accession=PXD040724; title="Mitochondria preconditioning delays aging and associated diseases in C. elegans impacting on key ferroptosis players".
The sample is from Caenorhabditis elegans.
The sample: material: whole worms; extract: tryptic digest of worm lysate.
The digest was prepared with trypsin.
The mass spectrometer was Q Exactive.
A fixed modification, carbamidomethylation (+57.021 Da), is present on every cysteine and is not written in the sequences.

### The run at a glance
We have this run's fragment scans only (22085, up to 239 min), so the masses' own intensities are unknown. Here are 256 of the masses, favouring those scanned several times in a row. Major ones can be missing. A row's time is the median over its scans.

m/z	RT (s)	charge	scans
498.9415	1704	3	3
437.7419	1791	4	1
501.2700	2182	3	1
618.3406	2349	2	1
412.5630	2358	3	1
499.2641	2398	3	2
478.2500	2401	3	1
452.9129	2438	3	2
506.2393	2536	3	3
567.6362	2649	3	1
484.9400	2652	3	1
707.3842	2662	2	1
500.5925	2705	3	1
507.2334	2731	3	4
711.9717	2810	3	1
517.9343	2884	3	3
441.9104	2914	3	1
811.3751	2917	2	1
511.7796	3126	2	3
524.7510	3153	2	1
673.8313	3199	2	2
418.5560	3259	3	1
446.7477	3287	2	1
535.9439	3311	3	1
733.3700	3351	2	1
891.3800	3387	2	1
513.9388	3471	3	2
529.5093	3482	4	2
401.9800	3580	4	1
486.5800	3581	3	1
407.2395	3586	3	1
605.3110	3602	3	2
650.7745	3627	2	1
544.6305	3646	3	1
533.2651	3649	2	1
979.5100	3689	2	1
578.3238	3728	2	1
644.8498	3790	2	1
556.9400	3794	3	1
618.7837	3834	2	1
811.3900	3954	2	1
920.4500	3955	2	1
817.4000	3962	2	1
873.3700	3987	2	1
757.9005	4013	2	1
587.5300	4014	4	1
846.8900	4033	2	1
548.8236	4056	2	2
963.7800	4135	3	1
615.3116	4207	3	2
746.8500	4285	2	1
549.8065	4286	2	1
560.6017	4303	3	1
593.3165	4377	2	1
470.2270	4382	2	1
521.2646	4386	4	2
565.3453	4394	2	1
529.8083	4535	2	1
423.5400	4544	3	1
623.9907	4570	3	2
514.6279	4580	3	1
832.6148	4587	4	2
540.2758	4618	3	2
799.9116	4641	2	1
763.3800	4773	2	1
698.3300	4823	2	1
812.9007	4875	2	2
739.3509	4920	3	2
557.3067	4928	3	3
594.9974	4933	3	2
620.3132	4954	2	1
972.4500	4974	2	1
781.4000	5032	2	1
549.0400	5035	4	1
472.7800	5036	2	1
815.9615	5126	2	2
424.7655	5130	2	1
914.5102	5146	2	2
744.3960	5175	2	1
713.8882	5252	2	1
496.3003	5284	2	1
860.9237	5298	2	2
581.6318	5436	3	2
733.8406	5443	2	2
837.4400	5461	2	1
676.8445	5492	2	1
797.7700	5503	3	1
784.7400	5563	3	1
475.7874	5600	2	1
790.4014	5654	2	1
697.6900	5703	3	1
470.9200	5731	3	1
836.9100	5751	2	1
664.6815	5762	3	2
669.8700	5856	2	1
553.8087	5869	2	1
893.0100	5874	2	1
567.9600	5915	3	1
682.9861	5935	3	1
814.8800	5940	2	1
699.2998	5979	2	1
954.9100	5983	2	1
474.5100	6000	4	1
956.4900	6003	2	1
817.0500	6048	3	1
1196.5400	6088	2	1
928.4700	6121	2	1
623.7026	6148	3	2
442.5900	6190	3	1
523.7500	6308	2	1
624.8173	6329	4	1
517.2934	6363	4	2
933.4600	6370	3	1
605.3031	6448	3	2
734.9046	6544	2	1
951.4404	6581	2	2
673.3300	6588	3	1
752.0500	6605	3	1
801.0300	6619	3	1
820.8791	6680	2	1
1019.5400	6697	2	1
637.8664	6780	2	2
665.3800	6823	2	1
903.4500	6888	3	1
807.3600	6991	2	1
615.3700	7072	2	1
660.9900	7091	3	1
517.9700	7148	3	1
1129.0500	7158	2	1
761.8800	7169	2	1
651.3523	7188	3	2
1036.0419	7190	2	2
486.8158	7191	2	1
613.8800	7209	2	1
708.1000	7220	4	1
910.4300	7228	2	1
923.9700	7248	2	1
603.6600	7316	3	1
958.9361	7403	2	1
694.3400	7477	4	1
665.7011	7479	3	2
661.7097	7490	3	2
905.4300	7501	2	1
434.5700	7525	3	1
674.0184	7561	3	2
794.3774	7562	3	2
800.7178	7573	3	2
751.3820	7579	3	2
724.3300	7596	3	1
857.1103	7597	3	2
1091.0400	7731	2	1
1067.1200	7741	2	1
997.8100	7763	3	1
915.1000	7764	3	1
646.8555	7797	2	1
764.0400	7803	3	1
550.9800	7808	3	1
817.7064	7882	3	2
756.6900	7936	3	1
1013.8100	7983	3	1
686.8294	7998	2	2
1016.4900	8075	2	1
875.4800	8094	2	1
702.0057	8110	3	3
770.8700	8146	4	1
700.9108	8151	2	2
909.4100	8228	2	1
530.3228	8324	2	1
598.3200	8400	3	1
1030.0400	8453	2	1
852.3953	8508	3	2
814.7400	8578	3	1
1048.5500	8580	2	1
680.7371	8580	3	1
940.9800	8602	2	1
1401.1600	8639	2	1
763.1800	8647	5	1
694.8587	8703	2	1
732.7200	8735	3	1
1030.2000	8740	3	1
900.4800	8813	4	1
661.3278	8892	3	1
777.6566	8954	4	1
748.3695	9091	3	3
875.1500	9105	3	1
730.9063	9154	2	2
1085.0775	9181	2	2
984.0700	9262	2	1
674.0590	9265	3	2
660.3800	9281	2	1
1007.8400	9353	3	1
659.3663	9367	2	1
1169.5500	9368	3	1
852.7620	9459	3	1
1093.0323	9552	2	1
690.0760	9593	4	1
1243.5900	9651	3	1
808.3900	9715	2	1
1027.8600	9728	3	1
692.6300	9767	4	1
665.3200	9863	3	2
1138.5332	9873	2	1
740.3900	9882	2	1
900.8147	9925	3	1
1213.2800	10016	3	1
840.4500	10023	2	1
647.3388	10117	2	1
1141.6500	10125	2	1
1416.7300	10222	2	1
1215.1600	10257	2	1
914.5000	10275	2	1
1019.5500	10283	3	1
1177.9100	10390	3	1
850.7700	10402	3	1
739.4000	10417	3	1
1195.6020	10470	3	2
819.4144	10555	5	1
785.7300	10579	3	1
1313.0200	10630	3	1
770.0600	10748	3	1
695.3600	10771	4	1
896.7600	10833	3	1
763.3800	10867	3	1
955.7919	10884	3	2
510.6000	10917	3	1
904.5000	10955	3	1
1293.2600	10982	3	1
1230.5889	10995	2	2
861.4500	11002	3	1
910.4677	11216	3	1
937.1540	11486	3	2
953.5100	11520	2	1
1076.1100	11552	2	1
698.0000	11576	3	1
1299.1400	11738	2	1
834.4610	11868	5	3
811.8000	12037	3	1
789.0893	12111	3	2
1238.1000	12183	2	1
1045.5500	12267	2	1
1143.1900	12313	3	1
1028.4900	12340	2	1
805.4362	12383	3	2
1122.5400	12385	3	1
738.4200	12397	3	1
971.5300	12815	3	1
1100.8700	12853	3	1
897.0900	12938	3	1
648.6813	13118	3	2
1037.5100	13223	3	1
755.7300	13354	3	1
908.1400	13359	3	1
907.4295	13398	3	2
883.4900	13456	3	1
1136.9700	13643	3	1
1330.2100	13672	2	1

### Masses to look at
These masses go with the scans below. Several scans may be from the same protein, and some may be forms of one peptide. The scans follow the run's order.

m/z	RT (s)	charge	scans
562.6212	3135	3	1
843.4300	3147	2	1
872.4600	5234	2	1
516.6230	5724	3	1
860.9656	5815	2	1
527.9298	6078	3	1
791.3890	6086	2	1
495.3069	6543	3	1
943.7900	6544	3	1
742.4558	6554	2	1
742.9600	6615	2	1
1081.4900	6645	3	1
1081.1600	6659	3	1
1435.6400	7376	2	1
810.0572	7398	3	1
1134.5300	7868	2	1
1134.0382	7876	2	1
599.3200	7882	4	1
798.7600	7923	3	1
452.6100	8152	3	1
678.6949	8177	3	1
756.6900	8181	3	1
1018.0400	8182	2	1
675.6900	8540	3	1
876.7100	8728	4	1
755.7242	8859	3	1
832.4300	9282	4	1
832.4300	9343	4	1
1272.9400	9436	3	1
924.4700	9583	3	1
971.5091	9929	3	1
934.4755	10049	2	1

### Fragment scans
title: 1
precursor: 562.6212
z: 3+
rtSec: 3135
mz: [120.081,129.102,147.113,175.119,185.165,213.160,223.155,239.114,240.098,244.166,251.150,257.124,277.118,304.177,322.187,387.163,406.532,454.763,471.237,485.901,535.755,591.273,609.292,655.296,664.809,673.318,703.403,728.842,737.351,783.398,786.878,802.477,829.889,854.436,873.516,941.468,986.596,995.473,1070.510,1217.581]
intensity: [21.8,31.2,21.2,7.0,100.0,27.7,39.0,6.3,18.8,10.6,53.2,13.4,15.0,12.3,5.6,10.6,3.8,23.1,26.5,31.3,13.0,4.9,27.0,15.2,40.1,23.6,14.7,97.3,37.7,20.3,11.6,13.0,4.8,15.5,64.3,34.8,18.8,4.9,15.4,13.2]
Candidates:
1) LVQQFESASTRYEK (99%)
Fragment annotation:
y1: 147.113
y6: 783.398
y7: 854.436
y8: 941.468
y8^2: 471.237
y9: 1070.510
y9^2: 535.755
y10: 1217.581
y10^2: 609.292
y11^2: 673.318
y12^2: 737.351
y13^2: 786.878
b2: 213.160
y1-H2O: 129.102
y11-NH3^2: 664.809
y12-NH3^2: 728.842
a2: 185.165
QQ internal: 257.124
FE internal: 277.118
imm. F: 120.081

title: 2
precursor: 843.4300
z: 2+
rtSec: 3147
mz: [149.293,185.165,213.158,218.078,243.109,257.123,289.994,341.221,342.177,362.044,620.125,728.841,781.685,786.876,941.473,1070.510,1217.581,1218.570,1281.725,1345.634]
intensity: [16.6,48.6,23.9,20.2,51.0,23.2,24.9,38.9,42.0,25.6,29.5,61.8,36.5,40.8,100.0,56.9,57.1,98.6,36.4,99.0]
Same neutral mass as scan 1, in a different charge state and at about the same time. The peaks in common include that scan's b2, y8, y9, y10 and y13^2.
Candidates:
1) LVQQFESASTRYEK (90%)
Fragment annotation:
y8: 941.473
y9: 1070.510
y10: 1217.581
y11: 1345.634
y13^2: 786.876
b2: 213.158
b3: 341.221
y12-NH3^2: 728.841
a2: 185.165
QQ internal: 257.123

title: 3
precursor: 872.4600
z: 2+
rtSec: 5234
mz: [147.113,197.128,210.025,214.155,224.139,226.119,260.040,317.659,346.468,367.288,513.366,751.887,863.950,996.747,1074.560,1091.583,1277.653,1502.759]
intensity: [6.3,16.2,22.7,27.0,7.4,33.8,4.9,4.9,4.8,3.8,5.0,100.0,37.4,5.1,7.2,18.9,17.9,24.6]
Candidates:
1) QLPQWTENKVEMIK (90%)
Fragment annotation:
y1: 147.113
y9: 1091.583
y10: 1277.653
y12: 1502.759
y12^2: 751.887
b2-H2O: 224.139
a2: 214.155
p-NH3^2: 863.950
PQ internal: 226.119

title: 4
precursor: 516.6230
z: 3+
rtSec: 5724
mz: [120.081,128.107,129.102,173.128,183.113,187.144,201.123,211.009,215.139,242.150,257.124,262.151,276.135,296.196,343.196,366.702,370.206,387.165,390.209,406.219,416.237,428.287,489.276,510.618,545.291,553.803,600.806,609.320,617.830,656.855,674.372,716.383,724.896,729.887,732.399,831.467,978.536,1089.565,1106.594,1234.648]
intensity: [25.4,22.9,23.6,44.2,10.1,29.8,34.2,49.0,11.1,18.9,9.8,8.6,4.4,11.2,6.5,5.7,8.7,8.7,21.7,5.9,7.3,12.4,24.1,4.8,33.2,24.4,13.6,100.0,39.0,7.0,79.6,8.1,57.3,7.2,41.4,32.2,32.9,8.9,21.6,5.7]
Candidates:
1) VTIQQFVDKVQSR (99%)
Fragment annotation:
y2: 262.151
y3: 390.209
y4: 489.276
y6: 732.399
y6^2: 366.702
y7: 831.467
y7^2: 416.237
y8: 978.536
y9: 1106.594
y9^2: 553.803
y10: 1234.648
y10^2: 617.830
y11^2: 674.372
y12^2: 724.896
b2: 201.123
y9-NH3: 1089.565
y9-NH3^2: 545.291
y10-NH3^2: 609.320
y12-NH3^2: 716.383
b2-H2O: 183.113
b3-H2O: 296.196
a2: 173.128
p-H2O^3: 510.618
TI-CO internal: 187.144
TI internal: 215.139
IQ internal: 242.150
QQ internal: 257.124
QF internal: 276.135
TIQ internal: 343.196
IQQ internal: 370.206
imm. F: 120.081

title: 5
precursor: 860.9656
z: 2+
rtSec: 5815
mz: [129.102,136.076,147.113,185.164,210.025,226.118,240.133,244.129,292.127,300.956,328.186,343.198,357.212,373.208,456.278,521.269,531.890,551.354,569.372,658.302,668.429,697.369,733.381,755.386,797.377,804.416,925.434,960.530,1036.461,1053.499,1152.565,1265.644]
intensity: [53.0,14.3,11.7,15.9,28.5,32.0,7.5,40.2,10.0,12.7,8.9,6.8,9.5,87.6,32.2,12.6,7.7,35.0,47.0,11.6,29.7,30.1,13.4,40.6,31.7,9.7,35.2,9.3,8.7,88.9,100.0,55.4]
Candidates:
1) IVDKLVQQFESASTR (99%)
Fragment annotation:
y5: 521.269
y7: 797.377
y8: 925.434
y9: 1053.499
y10: 1152.565
y11: 1265.644
y12^2: 697.369
y14^2: 804.416
b3: 328.186
b4: 456.278
b5: 569.372
b6: 668.429
y9-NH3: 1036.461
b5-H2O: 551.354
a2: 185.164
DK internal: 244.129
VDK internal: 343.198
DKL internal: 357.212

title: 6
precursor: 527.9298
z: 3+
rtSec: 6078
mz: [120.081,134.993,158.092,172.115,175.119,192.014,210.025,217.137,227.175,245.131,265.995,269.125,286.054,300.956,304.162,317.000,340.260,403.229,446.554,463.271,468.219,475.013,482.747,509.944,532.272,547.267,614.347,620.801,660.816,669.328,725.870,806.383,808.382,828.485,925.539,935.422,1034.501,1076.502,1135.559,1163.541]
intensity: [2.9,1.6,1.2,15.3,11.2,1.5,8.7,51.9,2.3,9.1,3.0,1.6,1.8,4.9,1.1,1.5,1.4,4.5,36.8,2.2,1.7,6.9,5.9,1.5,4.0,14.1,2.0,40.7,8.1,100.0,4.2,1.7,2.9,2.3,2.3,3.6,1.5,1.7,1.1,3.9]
Candidates:
1) MLPFERFEEVER (99%)
Fragment annotation:
y1: 175.119
y2: 304.162
y3: 403.229
y4: 532.272
y6: 808.382
y7^2: 482.747
y8^2: 547.267
y9^2: 620.801
y10^2: 669.328
y10^3: 446.554
y11^2: 725.870
b2: 245.131
y1-NH3: 158.092
y8-NH3: 1076.502
y10-NH3^2: 660.816
a2: 217.137
PFERFE internal: 806.383
imm. F: 120.081

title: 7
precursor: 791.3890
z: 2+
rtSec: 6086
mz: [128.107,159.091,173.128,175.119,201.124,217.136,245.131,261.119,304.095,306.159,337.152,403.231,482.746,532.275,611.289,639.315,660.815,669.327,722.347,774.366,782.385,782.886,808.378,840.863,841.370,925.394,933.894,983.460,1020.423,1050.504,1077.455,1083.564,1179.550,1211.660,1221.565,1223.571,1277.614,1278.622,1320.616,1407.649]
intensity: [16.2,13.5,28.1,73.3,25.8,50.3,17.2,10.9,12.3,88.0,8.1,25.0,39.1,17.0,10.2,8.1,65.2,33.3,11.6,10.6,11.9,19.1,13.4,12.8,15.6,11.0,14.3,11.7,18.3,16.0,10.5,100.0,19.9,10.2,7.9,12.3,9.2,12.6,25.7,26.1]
Same neutral mass as scan 6, in a different charge state and at about the same time. Shared peaks include that scan's b2, y1, y3, y4, y6, y7^2 and y10^2.
Candidates:
1) MLPFERFEEVER (99%)
Fragment annotation:
y1: 175.119
y3: 403.231
y4: 532.275
y6: 808.378
y7^2: 482.746
y10^2: 669.327
b2: 245.131
b8: 1050.504
b9: 1179.550
b10: 1278.622
b11: 1407.649
y9-NH3: 1223.571
y10-NH3: 1320.616
y10-NH3^2: 660.815
a2: 217.136
p-H2O^2: 782.385
p-NH3^2: 782.886

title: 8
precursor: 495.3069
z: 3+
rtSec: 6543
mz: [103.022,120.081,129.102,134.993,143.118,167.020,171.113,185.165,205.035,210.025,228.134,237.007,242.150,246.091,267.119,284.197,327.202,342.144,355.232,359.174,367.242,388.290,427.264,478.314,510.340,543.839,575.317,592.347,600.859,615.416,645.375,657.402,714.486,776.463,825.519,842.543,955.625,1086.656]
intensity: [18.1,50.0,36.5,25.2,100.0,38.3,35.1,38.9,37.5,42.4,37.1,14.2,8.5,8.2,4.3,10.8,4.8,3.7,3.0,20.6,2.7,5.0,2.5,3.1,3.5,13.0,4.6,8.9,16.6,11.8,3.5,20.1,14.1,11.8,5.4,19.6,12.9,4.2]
Candidates:
1) AVINMLQVNILKK (99%)
Fragment annotation:
y3: 388.290
y5: 615.416
y6: 714.486
y7: 842.543
y8: 955.625
y8^2: 478.314
y9: 1086.656
y9^2: 543.839
y10^2: 600.859
y11^2: 657.402
b2: 171.113
b3: 284.197
y1-H2O: 129.102
y7-NH3: 825.519
y10-NH3^2: 592.347
a2: 143.118
IN internal: 228.134
LQ internal: 242.150
NM internal: 246.091
VIN internal: 327.202
INM internal: 359.174

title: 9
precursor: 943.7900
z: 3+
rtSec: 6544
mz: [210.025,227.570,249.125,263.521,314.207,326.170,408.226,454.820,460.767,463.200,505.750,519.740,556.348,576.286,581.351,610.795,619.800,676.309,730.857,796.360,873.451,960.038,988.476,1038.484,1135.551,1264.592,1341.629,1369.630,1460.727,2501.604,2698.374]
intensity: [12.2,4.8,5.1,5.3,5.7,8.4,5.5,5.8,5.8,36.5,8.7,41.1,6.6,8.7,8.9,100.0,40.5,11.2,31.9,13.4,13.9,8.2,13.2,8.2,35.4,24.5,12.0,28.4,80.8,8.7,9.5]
Candidates:
1) MNREHQELLSMPVEFDYEHGLVR (99%)
Fragment annotation:
y5: 581.351
y7: 873.451
y8: 988.476
y9: 1135.551
y10: 1264.592
y12: 1460.727
y12^2: 730.857
b6: 796.360
b7^2: 463.200
b8: 1038.484
b8^2: 519.740
b9^2: 576.286
b10^2: 619.800
b11: 1369.630
b10-H2O^2: 610.795
b11-H2O^2: 676.309
a11: 1341.629
LLS internal: 314.207
PVE internal: 326.170

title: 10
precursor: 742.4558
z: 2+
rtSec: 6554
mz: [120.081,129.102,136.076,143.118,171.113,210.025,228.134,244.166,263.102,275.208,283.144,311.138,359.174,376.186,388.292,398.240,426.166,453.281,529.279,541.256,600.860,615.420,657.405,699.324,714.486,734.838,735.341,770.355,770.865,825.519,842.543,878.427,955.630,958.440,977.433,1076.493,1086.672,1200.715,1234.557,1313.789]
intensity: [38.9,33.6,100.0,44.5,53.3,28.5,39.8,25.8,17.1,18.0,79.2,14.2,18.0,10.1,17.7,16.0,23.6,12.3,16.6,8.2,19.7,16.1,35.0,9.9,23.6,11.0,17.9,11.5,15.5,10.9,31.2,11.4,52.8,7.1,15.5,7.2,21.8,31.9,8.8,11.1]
The same neutral mass as scan 8, at another charge and at about the same time. Shared peaks include that scan's y3, y5, y6, y7, y8, y9, y10^2 and y11^2.
Candidates:
1) AVINMLQVNILKK (99%)
Fragment annotation:
y2: 275.208
y3: 388.292
y5: 615.420
y6: 714.486
y7: 842.543
y8: 955.630
y9: 1086.672
y10: 1200.715
y10^2: 600.860
y11: 1313.789
y11^2: 657.405
b2: 171.113
b4: 398.240
b5: 529.279
y1-H2O: 129.102
y7-NH3: 825.519
a2: 143.118
IN internal: 228.134
INM internal: 359.174
Probable second peptide in the scan: YFDFLAAYSAVNQGHCHPK/3 at m/z 742.35, with y2 244.166, b2 311.138, b3 426.166, y4 541.256, y6 735.341, y8 977.433

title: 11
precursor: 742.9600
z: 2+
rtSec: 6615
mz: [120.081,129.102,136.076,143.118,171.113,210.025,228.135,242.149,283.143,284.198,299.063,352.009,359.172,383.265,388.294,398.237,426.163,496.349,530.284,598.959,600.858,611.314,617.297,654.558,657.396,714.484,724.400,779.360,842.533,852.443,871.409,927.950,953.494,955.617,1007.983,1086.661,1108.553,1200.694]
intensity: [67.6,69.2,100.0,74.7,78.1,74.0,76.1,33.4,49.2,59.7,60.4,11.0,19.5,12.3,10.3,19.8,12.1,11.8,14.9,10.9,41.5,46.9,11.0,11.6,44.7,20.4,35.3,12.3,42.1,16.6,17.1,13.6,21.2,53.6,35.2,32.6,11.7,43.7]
Candidates:
1) AVINMLQVNILKK at M+1 (99%)
Fragment annotation:
y3: 388.294
y6: 714.484
y7: 842.533
y8: 955.617
y9: 1086.661
y10: 1200.694
y10^2: 600.858
y11^2: 657.396
b2: 171.113
b3: 284.198
b4: 398.237
y1-H2O: 129.102
b8-NH3: 852.443
a2: 143.118
INM internal: 359.172

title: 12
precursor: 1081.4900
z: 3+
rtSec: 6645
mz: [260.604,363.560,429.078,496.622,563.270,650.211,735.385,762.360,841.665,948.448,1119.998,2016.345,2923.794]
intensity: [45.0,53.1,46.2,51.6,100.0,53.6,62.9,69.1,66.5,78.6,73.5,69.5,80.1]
Candidates:
1) NEKTSELVYNQESEWAEQQWAQTGEEK at M+1 (40%)
2) NEKTSELVYN[Deamidated]QESEWAEQQWAQTGEEK (10%)
3) N[Deamidated]EKTSELVYNQESEWAEQQWAQTGEEK (5%)
4) none of these (45%)
The extra dalton could be deamidation or an isotope peak.
Fragment annotation (top candidate):
y5: 563.270
y7: 762.360
y8: 948.448

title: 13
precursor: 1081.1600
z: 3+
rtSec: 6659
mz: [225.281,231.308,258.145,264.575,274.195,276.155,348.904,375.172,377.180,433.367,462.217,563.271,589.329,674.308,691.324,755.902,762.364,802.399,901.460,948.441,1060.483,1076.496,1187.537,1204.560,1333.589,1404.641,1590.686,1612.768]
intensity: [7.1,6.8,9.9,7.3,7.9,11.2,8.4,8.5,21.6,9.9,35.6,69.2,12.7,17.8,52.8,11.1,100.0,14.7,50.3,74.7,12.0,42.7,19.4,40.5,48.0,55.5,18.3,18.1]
Candidates:
1) NEKTSELVYNQESEWAEQQWAQTGEEK (90%)
Fragment annotation:
y2: 276.155
y4: 462.217
y5: 563.271
y6: 691.324
y7: 762.364
y8: 948.441
y9: 1076.496
y10: 1204.560
y11: 1333.589
y12: 1404.641
b7: 802.399
b8: 901.460
y2-H2O: 258.145
y6-NH3: 674.308
y10-NH3: 1187.537
VYN internal: 377.180

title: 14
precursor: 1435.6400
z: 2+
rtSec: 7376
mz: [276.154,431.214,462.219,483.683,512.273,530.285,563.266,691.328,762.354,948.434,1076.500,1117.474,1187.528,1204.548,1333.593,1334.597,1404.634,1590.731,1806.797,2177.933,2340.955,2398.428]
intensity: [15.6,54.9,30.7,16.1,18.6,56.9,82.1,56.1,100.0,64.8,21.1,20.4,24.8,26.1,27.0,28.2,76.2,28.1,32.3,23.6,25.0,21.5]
Relative to scan 13, the neutral mass is about 371.19 Da lighter. Recurring here: that scan's y5, y6, y7, y8, y9, y10, y11 and y12. Moved by the same mass: that scan's b7 to 431.214 (b4 here).
Candidates:
1) TSELVYNQESEWAEQQWAQTGEEK (99%)
Fragment annotation:
y2: 276.154
y4: 462.219
y5: 563.266
y6: 691.328
y7: 762.354
y8: 948.434
y9: 1076.500
y10: 1204.548
y11: 1333.593
y12: 1404.634
y13: 1590.731
y15: 1806.797
y18: 2177.933
y19: 2340.955
b4: 431.214
b5: 530.285
y10-NH3: 1187.528
b5-H2O: 512.273
y11+i: 1334.597

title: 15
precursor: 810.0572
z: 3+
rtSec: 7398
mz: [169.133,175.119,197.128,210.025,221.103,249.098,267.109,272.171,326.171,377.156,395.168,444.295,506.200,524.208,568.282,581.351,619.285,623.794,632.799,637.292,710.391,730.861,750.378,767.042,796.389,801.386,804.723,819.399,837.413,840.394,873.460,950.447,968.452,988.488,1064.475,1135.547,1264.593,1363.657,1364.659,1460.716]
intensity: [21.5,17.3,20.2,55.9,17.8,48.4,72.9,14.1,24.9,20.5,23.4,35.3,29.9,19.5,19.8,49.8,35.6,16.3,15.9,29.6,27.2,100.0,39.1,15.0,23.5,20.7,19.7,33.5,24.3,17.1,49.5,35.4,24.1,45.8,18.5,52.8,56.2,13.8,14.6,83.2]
Compared with scan 9, the neutral mass is about 401.20 Da lighter. Shared peaks include that scan's y5, y7, y8, y9, y10, y12 and y12^2. Moved by the same mass: that scan's b6 to 395.168 (b3 here), b8 to 637.292 (b5 here), b11 to 968.452 (b8 here).
Candidates:
1) EHQELLSMPVEFDYEHGLVR (99%)
Fragment annotation:
y1: 175.119
y4: 444.295
y5: 581.351
y6: 710.391
y7: 873.460
y8: 988.488
y9: 1135.547
y9^2: 568.282
y10: 1264.593
y10^2: 632.799
y11: 1363.657
y12: 1460.716
y12^2: 730.861
y13^2: 796.389
y19^3: 767.042
b2: 267.109
b3: 395.168
b4: 524.208
b5: 637.292
b6: 750.378
b7: 837.413
b8: 968.452
y10-H2O^2: 623.794
b2-H2O: 249.098
b3-H2O: 377.156
b4-H2O: 506.200
b5-H2O: 619.285
b7-H2O: 819.399
b8-H2O: 950.447
PV-CO internal: 169.133
PV internal: 197.128
PVE internal: 326.171
y11+i: 1364.659

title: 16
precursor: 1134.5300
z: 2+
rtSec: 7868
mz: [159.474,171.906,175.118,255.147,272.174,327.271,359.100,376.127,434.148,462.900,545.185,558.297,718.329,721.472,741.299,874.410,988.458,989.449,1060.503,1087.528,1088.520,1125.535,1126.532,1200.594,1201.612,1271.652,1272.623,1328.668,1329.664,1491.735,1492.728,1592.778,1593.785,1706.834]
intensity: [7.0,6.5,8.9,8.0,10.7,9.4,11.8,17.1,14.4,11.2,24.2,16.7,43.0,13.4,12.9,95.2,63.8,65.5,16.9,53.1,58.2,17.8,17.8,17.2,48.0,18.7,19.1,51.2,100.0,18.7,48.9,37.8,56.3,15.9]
Candidates:
1) QSCWLTYGAIVN[Deamidated]GVCGQTPR (95%)
Fragment annotation:
y1: 175.118
y2: 272.174
y5: 558.297
y6: 718.329
y8: 874.410
y9: 989.449
y10: 1088.520
y11: 1201.612
y12: 1272.623
y13: 1329.664
y14: 1492.728
y15: 1593.785
y16: 1706.834
b3: 376.127
y2-NH3: 255.147
b3-NH3: 359.100
b4-NH3: 545.185
p-H2O^2: 1125.535
SCW internal: 434.148

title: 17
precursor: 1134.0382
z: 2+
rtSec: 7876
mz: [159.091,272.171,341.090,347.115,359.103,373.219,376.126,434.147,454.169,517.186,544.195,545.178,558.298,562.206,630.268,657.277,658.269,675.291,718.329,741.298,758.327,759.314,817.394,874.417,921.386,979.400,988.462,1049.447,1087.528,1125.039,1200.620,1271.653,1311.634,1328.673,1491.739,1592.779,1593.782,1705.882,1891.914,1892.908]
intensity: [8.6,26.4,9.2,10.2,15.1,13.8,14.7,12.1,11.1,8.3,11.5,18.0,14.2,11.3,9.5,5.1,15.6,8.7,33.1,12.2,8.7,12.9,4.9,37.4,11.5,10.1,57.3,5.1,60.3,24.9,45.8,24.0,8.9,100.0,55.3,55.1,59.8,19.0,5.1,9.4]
Compared with scan 16, this peptide measures about 0.98 Da lighter. The peaks in common include scan 16's b3, y2, y5, y6 and y8. Moved by the same mass: that scan's y9 to 988.462, y10 to 1087.528, y11 to 1200.620, y12 to 1271.653, y13 to 1328.673.
Candidates:
1) QSCWLTYGAIVNGVCGQTPR (99%)
Fragment annotation:
y2: 272.171
y3: 373.219
y5: 558.298
y6: 718.329
y7: 817.394
y8: 874.417
y9: 988.462
y10: 1087.528
y11: 1200.620
y12: 1271.653
y13: 1328.673
y14: 1491.739
y15: 1592.779
y16: 1705.882
b3: 376.126
b4: 562.206
b5: 675.291
y13-NH3: 1311.634
b3-NH3: 359.103
b4-H2O: 544.195
b4-NH3: 545.178
b5-H2O: 657.277
b5-NH3: 658.269
b6-H2O: 758.327
b6-NH3: 759.314
b7-H2O: 921.386
b8-NH3: 979.400
b9-H2O: 1049.447
p-H2O^2: 1125.039
CW internal: 347.115
SCW internal: 434.147
imm. W: 159.091
y15+i: 1593.782

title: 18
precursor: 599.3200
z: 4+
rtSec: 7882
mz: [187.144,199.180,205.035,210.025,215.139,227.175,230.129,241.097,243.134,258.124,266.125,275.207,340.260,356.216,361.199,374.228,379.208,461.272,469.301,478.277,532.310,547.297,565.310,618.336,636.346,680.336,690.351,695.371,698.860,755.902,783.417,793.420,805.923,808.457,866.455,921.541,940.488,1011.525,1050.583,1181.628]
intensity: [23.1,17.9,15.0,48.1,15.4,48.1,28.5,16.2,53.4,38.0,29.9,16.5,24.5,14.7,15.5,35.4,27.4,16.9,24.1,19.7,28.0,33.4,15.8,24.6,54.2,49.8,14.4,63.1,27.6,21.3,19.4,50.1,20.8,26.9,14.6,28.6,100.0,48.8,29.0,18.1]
Candidates:
1) HQLVSAFTLNTMELIYAGEKK at M+1 (99%)
Fragment annotation:
y2: 275.207
y4: 461.272
y5: 532.310
y6: 695.371
y7: 808.457
y8: 921.541
y9: 1050.583
y10: 1181.628
y12^2: 698.860
y14^2: 805.923
b2: 266.125
b3: 379.208
b4: 478.277
b5: 565.310
b6: 636.346
b7: 783.417
y12-NH3^2: 690.351
b3-H2O: 361.199
b5-H2O: 547.297
b6-H2O: 618.336
b8-H2O: 866.455
TL-CO internal: 187.144
LI-CO internal: 199.180
TL internal: 215.139
LI internal: 227.175
EL internal: 243.134
ELI internal: 356.216

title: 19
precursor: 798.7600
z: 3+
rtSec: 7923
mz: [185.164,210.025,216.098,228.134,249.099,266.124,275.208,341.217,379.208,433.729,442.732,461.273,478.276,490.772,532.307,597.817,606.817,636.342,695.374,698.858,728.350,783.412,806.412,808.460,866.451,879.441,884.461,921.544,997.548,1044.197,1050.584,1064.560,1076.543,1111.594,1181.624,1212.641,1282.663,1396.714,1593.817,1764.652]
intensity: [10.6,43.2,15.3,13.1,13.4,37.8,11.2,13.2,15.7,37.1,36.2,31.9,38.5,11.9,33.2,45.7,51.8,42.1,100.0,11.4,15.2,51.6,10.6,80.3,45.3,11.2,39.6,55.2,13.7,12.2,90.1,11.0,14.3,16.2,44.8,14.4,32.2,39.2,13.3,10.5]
Candidates:
1) HQLVSAFTLNTMELIYAGEKK at M+1 (99%)
Fragment annotation:
y2: 275.208
y4: 461.273
y5: 532.307
y6: 695.374
y7: 808.460
y8: 921.544
y9: 1050.584
y10: 1181.624
y11: 1282.663
y12: 1396.714
y12^2: 698.858
y19^2: 1064.560
b2: 266.124
b3: 379.208
b4: 478.276
b6: 636.342
b7: 783.412
b8: 884.461
b8^2: 442.732
b9: 997.548
b10: 1111.594
b11: 1212.641
b11^2: 606.817
y14-NH3: 1593.817
b2-NH3: 249.099
b8-H2O: 866.451
b8-H2O^2: 433.729
b9-NH3^2: 490.772
b11-H2O^2: 597.817
b13-NH3^2: 728.350
NT internal: 216.098
LN internal: 228.134
QLV internal: 341.217

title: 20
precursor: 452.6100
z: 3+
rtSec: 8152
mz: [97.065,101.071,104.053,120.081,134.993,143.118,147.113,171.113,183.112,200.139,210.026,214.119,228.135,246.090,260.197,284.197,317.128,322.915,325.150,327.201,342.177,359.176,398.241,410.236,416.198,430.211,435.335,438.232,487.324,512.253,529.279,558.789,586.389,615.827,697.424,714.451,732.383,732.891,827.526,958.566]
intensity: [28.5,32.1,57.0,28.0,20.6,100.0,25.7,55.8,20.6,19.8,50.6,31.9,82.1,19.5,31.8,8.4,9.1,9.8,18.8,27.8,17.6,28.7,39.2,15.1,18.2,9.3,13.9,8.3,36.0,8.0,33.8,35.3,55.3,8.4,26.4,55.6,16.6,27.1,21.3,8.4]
Against scan 10, the neutral mass is about 128.09 Da lighter. Shared peaks include scan 10's b2, b4 and b5. Shifted by that mass: that scan's y3 to 260.197 (y2 here), y5 to 487.324 (y4 here), y6 to 586.389 (y5 here), y7 to 714.451 (y6 here), y9 to 958.566 (y8 here).
Candidates:
1) AVINMLQVNILK (99%)
Fragment annotation:
y1: 147.113
y2: 260.197
y4: 487.324
y5: 586.389
y6: 714.451
y8: 958.566
b2: 171.113
b3: 284.197
b4: 398.241
b5: 529.279
y6-NH3: 697.424
b5-NH3: 512.253
a2: 143.118
IN-CO internal: 200.139
VN internal: 214.119
IN internal: 228.135
NM internal: 246.090
VIN internal: 327.201
QVN internal: 342.177
INM internal: 359.176
imm. Q: 101.071
imm. M: 104.053

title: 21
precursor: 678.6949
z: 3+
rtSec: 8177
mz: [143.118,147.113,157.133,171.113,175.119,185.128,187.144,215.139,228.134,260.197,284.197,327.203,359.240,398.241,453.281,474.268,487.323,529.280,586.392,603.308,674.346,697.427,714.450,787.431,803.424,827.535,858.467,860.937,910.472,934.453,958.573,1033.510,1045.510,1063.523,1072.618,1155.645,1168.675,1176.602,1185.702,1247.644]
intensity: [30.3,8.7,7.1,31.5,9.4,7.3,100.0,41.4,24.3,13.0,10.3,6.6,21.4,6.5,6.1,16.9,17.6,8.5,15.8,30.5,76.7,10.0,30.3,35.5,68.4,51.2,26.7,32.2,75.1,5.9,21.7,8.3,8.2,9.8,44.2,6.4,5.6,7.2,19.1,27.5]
Candidates:
1) TLVDMRYPSLAIAEDIAR (99%)
Fragment annotation:
y1: 175.119
y3: 359.240
y4: 474.268
y5: 603.308
y6: 674.346
y7: 787.431
y8: 858.467
y11: 1155.645
y14^2: 803.424
y15^2: 860.937
y16^2: 910.472
b2: 215.139
b9: 1063.523
b10: 1176.602
b11: 1247.644
b9-H2O: 1045.510
a2: 187.144
LA-CO internal: 157.133
LA internal: 185.128
Probable second peptide in the scan: AVINMLQVNILK/2 at m/z 678.41, with y1 147.113, b2 171.113, y2 260.197, b3 284.197, b4 398.241, y4 487.323, b5 529.280, y5 586.392, y6 714.450, y7 827.535, y8 958.573, y9 1072.618, y10 1185.702

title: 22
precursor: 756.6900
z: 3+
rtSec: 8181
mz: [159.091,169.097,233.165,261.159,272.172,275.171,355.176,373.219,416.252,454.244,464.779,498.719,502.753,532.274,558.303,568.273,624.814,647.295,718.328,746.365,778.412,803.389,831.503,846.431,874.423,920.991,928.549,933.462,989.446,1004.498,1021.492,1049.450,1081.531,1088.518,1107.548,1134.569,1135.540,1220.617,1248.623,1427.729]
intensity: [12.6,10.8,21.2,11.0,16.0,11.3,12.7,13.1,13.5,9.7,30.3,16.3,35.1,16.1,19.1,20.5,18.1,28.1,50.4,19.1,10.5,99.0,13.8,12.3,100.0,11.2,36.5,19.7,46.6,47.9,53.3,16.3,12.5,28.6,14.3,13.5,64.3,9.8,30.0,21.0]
Same neutral mass as scan 16, at another charge, but 5 min later. The peaks in common include scan 16's y2, y5, y6, y8, y9 and y10.
Candidates:
1) QSCWLTYGAIVN[Deamidated]GVCGQTPR (90%)
Fragment annotation:
y2: 272.172
y3: 373.219
y5: 558.303
y6: 718.328
y8: 874.423
y9: 989.446
y10: 1088.518
b9-H2O: 1049.450
imm. W: 159.091

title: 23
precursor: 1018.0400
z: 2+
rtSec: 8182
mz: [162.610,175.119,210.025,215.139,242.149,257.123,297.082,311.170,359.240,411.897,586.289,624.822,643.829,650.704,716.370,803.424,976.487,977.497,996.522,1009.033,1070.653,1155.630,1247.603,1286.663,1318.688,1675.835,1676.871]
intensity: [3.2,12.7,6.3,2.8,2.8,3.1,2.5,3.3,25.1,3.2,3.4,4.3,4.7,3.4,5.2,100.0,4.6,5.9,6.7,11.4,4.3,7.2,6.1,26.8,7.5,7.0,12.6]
Candidates:
1) TLVDMRYPSLAIAEDIAR at M+1 (90%)
Fragment annotation:
y1: 175.119
y3: 359.240
y11: 1155.630
y12: 1318.688
y14^2: 803.424
b2: 215.139
b6: 716.370
b8: 976.487
b15: 1675.835
y5-NH3: 586.289
p-NH3^2: 1009.033
b8+i: 977.497

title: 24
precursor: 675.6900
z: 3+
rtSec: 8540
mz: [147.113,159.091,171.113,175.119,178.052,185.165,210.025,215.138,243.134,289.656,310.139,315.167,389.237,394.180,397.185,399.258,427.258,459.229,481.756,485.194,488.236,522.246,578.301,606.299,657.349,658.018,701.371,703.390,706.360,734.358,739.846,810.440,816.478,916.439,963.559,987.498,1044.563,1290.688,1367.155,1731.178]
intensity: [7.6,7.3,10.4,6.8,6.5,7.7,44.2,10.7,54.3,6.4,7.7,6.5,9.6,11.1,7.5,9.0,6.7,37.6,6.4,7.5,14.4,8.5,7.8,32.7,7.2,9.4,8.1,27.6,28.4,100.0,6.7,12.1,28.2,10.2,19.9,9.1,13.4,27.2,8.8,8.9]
Candidates:
1) RASGSFQPTEFLSNLLEK at M+1 (90%)
Fragment annotation:
y1: 147.113
y3: 389.237
y6: 703.390
y7: 816.478
y8: 963.559
y11: 1290.688
b5: 459.229
b6: 606.299
b7: 734.358
y12-NH3^2: 701.371
b10-H2O^2: 522.246
a6: 578.301
a7: 706.360
LE-CO internal: 215.138
LE internal: 243.134
LSN internal: 315.167

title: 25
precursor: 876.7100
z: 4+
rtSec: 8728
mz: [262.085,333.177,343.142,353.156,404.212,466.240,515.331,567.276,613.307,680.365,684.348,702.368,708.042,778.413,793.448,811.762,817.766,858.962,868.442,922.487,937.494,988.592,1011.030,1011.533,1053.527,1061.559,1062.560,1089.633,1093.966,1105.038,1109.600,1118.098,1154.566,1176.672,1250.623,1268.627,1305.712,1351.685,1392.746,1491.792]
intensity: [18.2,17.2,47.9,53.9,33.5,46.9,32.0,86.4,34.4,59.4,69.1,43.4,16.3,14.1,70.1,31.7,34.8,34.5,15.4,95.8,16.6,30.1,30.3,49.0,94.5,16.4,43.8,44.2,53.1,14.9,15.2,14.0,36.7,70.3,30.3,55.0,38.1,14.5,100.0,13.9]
Candidates:
1) SQHLFAPISEKHQLVSAFTLNTMELIYAGEK at M+1 (98%)
Fragment annotation:
y3: 333.177
y4: 404.212
y5: 567.276
y6: 680.365
y7: 793.448
y8: 922.487
y9: 1053.527
y10: 1154.566
y11: 1268.627
b3: 353.156
b4: 466.240
b5: 613.307
b6: 684.348
b17^2: 937.494
b18^2: 1011.030
b19^2: 1061.559
b19^3: 708.042
b20^2: 1118.098
y11-H2O: 1250.623
b20-NH3^2: 1109.600
b18^2+i: 1011.533

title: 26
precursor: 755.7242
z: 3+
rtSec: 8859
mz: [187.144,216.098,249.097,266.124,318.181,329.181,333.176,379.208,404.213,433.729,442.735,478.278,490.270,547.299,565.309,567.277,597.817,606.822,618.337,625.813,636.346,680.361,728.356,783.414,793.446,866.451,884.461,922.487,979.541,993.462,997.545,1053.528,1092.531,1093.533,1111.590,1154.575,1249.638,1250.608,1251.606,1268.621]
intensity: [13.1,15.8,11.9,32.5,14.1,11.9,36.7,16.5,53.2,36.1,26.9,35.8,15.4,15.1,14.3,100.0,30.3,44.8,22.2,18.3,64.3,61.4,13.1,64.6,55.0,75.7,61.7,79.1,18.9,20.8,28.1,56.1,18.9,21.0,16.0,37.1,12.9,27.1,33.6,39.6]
Candidates:
1) HQLVSAFTLNTMELIYAGEK (99%)
Fragment annotation:
y3: 333.176
y4: 404.213
y5: 567.277
y6: 680.361
y7: 793.446
y8: 922.487
y9: 1053.528
y10: 1154.575
y11: 1268.621
b2: 266.124
b3: 379.208
b4: 478.278
b5: 565.309
b6: 636.346
b7: 783.414
b8: 884.461
b8^2: 442.735
b9: 997.545
b10: 1111.590
b11^2: 606.822
y11-H2O: 1250.608
y11-H2O^2: 625.813
b2-NH3: 249.097
b5-H2O: 547.299
b6-H2O: 618.337
b8-H2O: 866.451
b8-H2O^2: 433.729
b9-H2O: 979.541
b9-H2O^2: 490.270
b11-H2O^2: 597.817
b13-NH3^2: 728.356
NT internal: 216.098
TLN internal: 329.181
y11-H2O+i: 1251.606

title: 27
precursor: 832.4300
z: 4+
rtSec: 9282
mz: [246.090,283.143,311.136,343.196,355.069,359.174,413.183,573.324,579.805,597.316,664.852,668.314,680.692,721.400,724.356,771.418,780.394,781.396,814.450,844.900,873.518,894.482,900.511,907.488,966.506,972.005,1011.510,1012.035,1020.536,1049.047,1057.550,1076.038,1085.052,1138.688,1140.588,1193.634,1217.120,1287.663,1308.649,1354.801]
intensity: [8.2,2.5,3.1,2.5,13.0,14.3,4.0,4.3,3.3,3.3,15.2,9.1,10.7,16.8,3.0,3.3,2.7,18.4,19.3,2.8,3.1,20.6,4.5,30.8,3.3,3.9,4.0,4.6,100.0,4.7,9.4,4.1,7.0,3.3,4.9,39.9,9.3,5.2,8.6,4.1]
Candidates:
1) MSALHQIIYTQ[Deamidated]PEWSVLSQIGNQLRQER (80%)
2) MSALHQIIYTQPEWSVLSQIGNQLRQER at M+1 (10%)
The extra dalton could be deamidation or an isotope peak.
Fragment annotation (top candidate):
y11^2: 664.852
y12^2: 721.400
y14^2: 814.450
y15^2: 907.488
y16^2: 972.005
y17^2: 1020.536
y17^3: 680.692
y18^2: 1085.052
y20^2: 1217.120
b6: 668.314
b7: 781.396
b8: 894.482
b9: 1057.550
b10^2: 579.805
b11: 1287.663
y17-H2O^2: 1011.510
y17-NH3^2: 1012.035
y18-H2O^2: 1076.038
b10-H2O: 1140.588
PEW internal: 413.183

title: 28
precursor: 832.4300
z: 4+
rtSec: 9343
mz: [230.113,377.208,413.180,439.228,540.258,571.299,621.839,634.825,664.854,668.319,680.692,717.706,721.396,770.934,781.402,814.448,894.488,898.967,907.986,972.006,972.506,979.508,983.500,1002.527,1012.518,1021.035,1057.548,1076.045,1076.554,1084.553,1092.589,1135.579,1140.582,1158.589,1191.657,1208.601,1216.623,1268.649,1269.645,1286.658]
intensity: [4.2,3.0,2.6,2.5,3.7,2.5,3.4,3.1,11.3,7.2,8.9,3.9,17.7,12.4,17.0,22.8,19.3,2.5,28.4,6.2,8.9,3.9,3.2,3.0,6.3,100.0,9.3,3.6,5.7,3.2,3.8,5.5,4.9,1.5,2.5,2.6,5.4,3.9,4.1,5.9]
Candidates:
1) MSALHQIIYTQPEWSVLSQIGNQLRQER at M+1 (90%)
Fragment annotation:
y11^2: 664.854
y12^2: 721.396
y13^2: 770.934
y14^2: 814.448
y16^2: 972.006
y17^3: 680.692
y18^2: 1084.553
y20^2: 1216.623
b5: 540.258
b6: 668.319
b7: 781.402
b8: 894.488
b9: 1057.548
b10: 1158.589
b11: 1286.658
y4-NH3: 571.299
y8-NH3: 983.500
y15-NH3^2: 898.967
y18-NH3^2: 1076.045
b8-NH3^2: 439.228
b10-H2O: 1140.582
b11-H2O: 1268.649
b11-H2O^2: 634.825
TQ internal: 230.113
PEW internal: 413.180
y16^2+i: 972.506
y18-NH3^2+i: 1076.554
b11-H2O+i: 1269.645

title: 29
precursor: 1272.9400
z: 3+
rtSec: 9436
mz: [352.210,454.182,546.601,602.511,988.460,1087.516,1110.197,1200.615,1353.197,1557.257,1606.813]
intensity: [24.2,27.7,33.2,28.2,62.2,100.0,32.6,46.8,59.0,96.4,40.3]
Candidates:
1) LCESDVSSSFPALRQSCWLTYGAIVNGVCGQTPR at M+1 (40%)
2) LCESDVSSSFPALRQ[Deamidated]SCWLTYGAIVNGVCGQTPR (20%)
3) none of these (40%)
The extra dalton could be deamidation or an isotope peak.
Fragment annotation (top candidate):
y9: 988.460
y10: 1087.516
y11: 1200.615

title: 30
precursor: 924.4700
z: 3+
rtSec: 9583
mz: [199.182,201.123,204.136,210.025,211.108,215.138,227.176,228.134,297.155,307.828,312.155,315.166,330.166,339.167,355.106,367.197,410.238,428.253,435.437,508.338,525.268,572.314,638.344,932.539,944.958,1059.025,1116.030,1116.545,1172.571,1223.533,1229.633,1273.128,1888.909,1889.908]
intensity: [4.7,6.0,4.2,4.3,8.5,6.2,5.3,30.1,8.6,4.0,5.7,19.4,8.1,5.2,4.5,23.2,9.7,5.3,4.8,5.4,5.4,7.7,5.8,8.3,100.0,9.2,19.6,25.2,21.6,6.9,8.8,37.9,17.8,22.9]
Candidates:
1) VQSLLNN[Deamidated]IPFSSQEIDRFESVYGK (60%)
2) VQSLLN[Deamidated]NIPFSSQEIDRFESVYGK (25%)
3) none of these (15%)
The peaks do not settle the modification site.
Fragment annotation (top candidate):
y2: 204.136
y3: 367.197
y16: 1888.909
y16^2: 944.958
y18^2: 1059.025
y19^2: 1116.030
y20^2: 1172.571
b2: 228.134
b3: 315.166
b4: 428.253
b2-NH3: 211.108
b3-H2O: 297.155
b4-H2O: 410.238
b6-NH3: 638.344
LL-CO internal: 199.182
SL internal: 201.123
LL internal: 227.176
y16+i: 1889.908

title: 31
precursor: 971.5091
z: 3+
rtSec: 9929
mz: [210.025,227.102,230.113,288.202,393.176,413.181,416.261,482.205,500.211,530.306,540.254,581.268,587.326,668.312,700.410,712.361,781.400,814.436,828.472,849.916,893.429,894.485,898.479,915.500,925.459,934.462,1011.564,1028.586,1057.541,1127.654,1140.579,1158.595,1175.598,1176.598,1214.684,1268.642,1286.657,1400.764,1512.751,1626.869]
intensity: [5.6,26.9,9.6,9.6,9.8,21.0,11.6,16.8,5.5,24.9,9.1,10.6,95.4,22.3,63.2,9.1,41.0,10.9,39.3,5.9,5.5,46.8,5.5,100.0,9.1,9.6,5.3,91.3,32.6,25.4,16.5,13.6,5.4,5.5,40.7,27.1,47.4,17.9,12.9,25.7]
Candidates:
1) MSALHQIIYTQPEWSVLSQIGNQLR (99%)
Fragment annotation:
y2: 288.202
y3: 416.261
y4: 530.306
y5: 587.326
y6: 700.410
y7: 828.472
y8: 915.500
y9: 1028.586
y10: 1127.654
y11: 1214.684
y12: 1400.764
y14: 1626.869
b5: 540.254
b6: 668.312
b7: 781.400
b8: 894.485
b9: 1057.541
b10: 1158.595
b11: 1286.657
b13: 1512.751
b14^2: 849.916
b15^2: 893.429
y8-NH3: 898.479
y9-NH3: 1011.564
b10-H2O: 1140.579
b11-H2O: 1268.642
b16-NH3^2: 934.462
PE internal: 227.102
TQ internal: 230.113
YTQ internal: 393.176
PEW internal: 413.181
PEWS internal: 500.211
PEWSVL internal: 712.361

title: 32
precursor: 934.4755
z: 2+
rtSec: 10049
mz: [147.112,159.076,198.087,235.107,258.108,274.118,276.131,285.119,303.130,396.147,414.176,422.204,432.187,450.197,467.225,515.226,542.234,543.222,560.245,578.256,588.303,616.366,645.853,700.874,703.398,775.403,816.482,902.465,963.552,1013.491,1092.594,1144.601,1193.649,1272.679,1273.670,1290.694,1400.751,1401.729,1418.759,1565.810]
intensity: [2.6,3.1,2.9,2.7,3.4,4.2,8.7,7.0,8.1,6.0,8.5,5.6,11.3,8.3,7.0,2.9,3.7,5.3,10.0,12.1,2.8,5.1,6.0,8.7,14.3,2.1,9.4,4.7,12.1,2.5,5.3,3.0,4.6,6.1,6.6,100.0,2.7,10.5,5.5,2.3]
Candidates:
1) ASGSFQPTEFLSNLLEK (99%)
Fragment annotation:
y1: 147.112
y5: 616.366
y6: 703.398
y7: 816.482
y8: 963.552
y9: 1092.594
y10: 1193.649
y11: 1290.694
y11^2: 645.853
y12: 1418.759
y13: 1565.810
b2: 159.076
b4: 303.130
b5: 450.197
b6: 578.256
y11-H2O: 1272.679
y11-NH3: 1273.670
y12-H2O: 1400.751
y12-NH3: 1401.729
y12-H2O^2: 700.874
b3-H2O: 198.087
b4-H2O: 285.119
b5-H2O: 432.187
b6-H2O: 560.245
a5: 422.204
SF internal: 235.107
PTEFL internal: 588.303

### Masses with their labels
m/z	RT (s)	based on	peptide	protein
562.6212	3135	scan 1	LVQQFESASTRYEK	vit-6
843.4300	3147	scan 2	LVQQFESASTRYEK	vit-6
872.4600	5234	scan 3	QLPQWTENKVEMIK	vit-6
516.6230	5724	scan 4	VTIQQFVDKVQSR	vit-6
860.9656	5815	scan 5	IVDKLVQQFESASTR	vit-6
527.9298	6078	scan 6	MLPFERFEEVER	vit-6
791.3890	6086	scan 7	MLPFERFEEVER	vit-6
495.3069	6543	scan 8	AVINMLQVNILKK	vit-6
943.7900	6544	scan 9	MNREHQELLSMPVEFDYEHGLVR	vit-6
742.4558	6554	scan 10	AVINMLQVNILKK	vit-6
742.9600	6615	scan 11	AVINMLQVNILKK at M+1	vit-6
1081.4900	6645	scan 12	NEKTSELVYNQESEWAEQQWAQTGEEK at M+1 (only a guess)	vit-6, if the peptide is right
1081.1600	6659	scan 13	NEKTSELVYNQESEWAEQQWAQTGEEK	vit-6
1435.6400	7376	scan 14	TSELVYNQESEWAEQQWAQTGEEK	vit-6
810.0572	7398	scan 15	EHQELLSMPVEFDYEHGLVR	vit-6
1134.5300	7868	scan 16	QSCWLTYGAIVN[Deamidated]GVCGQTPR	vit-6
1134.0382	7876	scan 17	QSCWLTYGAIVNGVCGQTPR	vit-6
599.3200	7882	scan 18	HQLVSAFTLNTMELIYAGEKK at M+1	vit-6
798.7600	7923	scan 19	HQLVSAFTLNTMELIYAGEKK at M+1	vit-6
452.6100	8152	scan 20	AVINMLQVNILK	vit-6
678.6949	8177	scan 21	TLVDMRYPSLAIAEDIAR	vit-6
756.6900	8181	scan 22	QSCWLTYGAIVN[Deamidated]GVCGQTPR	vit-6
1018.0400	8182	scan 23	TLVDMRYPSLAIAEDIAR at M+1	vit-6
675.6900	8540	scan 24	RASGSFQPTEFLSNLLEK at M+1	vit-6
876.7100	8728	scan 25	SQHLFAPISEKHQLVSAFTLNTMELIYAGEK at M+1	vit-6
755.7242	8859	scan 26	HQLVSAFTLNTMELIYAGEK	vit-6
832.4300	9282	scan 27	MSALHQIIYTQ[Deamidated]PEWSVLSQIGNQLRQER (uncertain)	vit-6
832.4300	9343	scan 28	MSALHQIIYTQPEWSVLSQIGNQLRQER at M+1	vit-6
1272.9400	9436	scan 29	LCESDVSSSFPALRQSCWLTYGAIVNGVCGQTPR at M+1 (only a guess)	vit-6, if the peptide is right
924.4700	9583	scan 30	VQSLLNN[Deamidated]IPFSSQEIDRFESVYGK (site uncertain)	vit-6
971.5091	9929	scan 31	MSALHQIIYTQPEWSVLSQIGNQLR	vit-6
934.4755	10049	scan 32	ASGSFQPTEFLSNLLEK	vit-6

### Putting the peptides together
- Scans 1, 2, 3, 4, 5, 6, 7, 8, 9, 10, 11, 13, 14, 15, 16, 17, 18, 19, 20, 21, 22, 23, 24, 25, 26, 27, 28, 30, 31 and 32: 21 peptides of Vitellogenin-6 (vit-6, P18948). These scans cover residues 99-133, 151-163, 269-300, 308-334, 338-351, 423-435, 449-466, 481-500, 519-536, 606-633, 663-686 and 767-784 of its 1651 residues. Scans 12 and 29 may belong here too.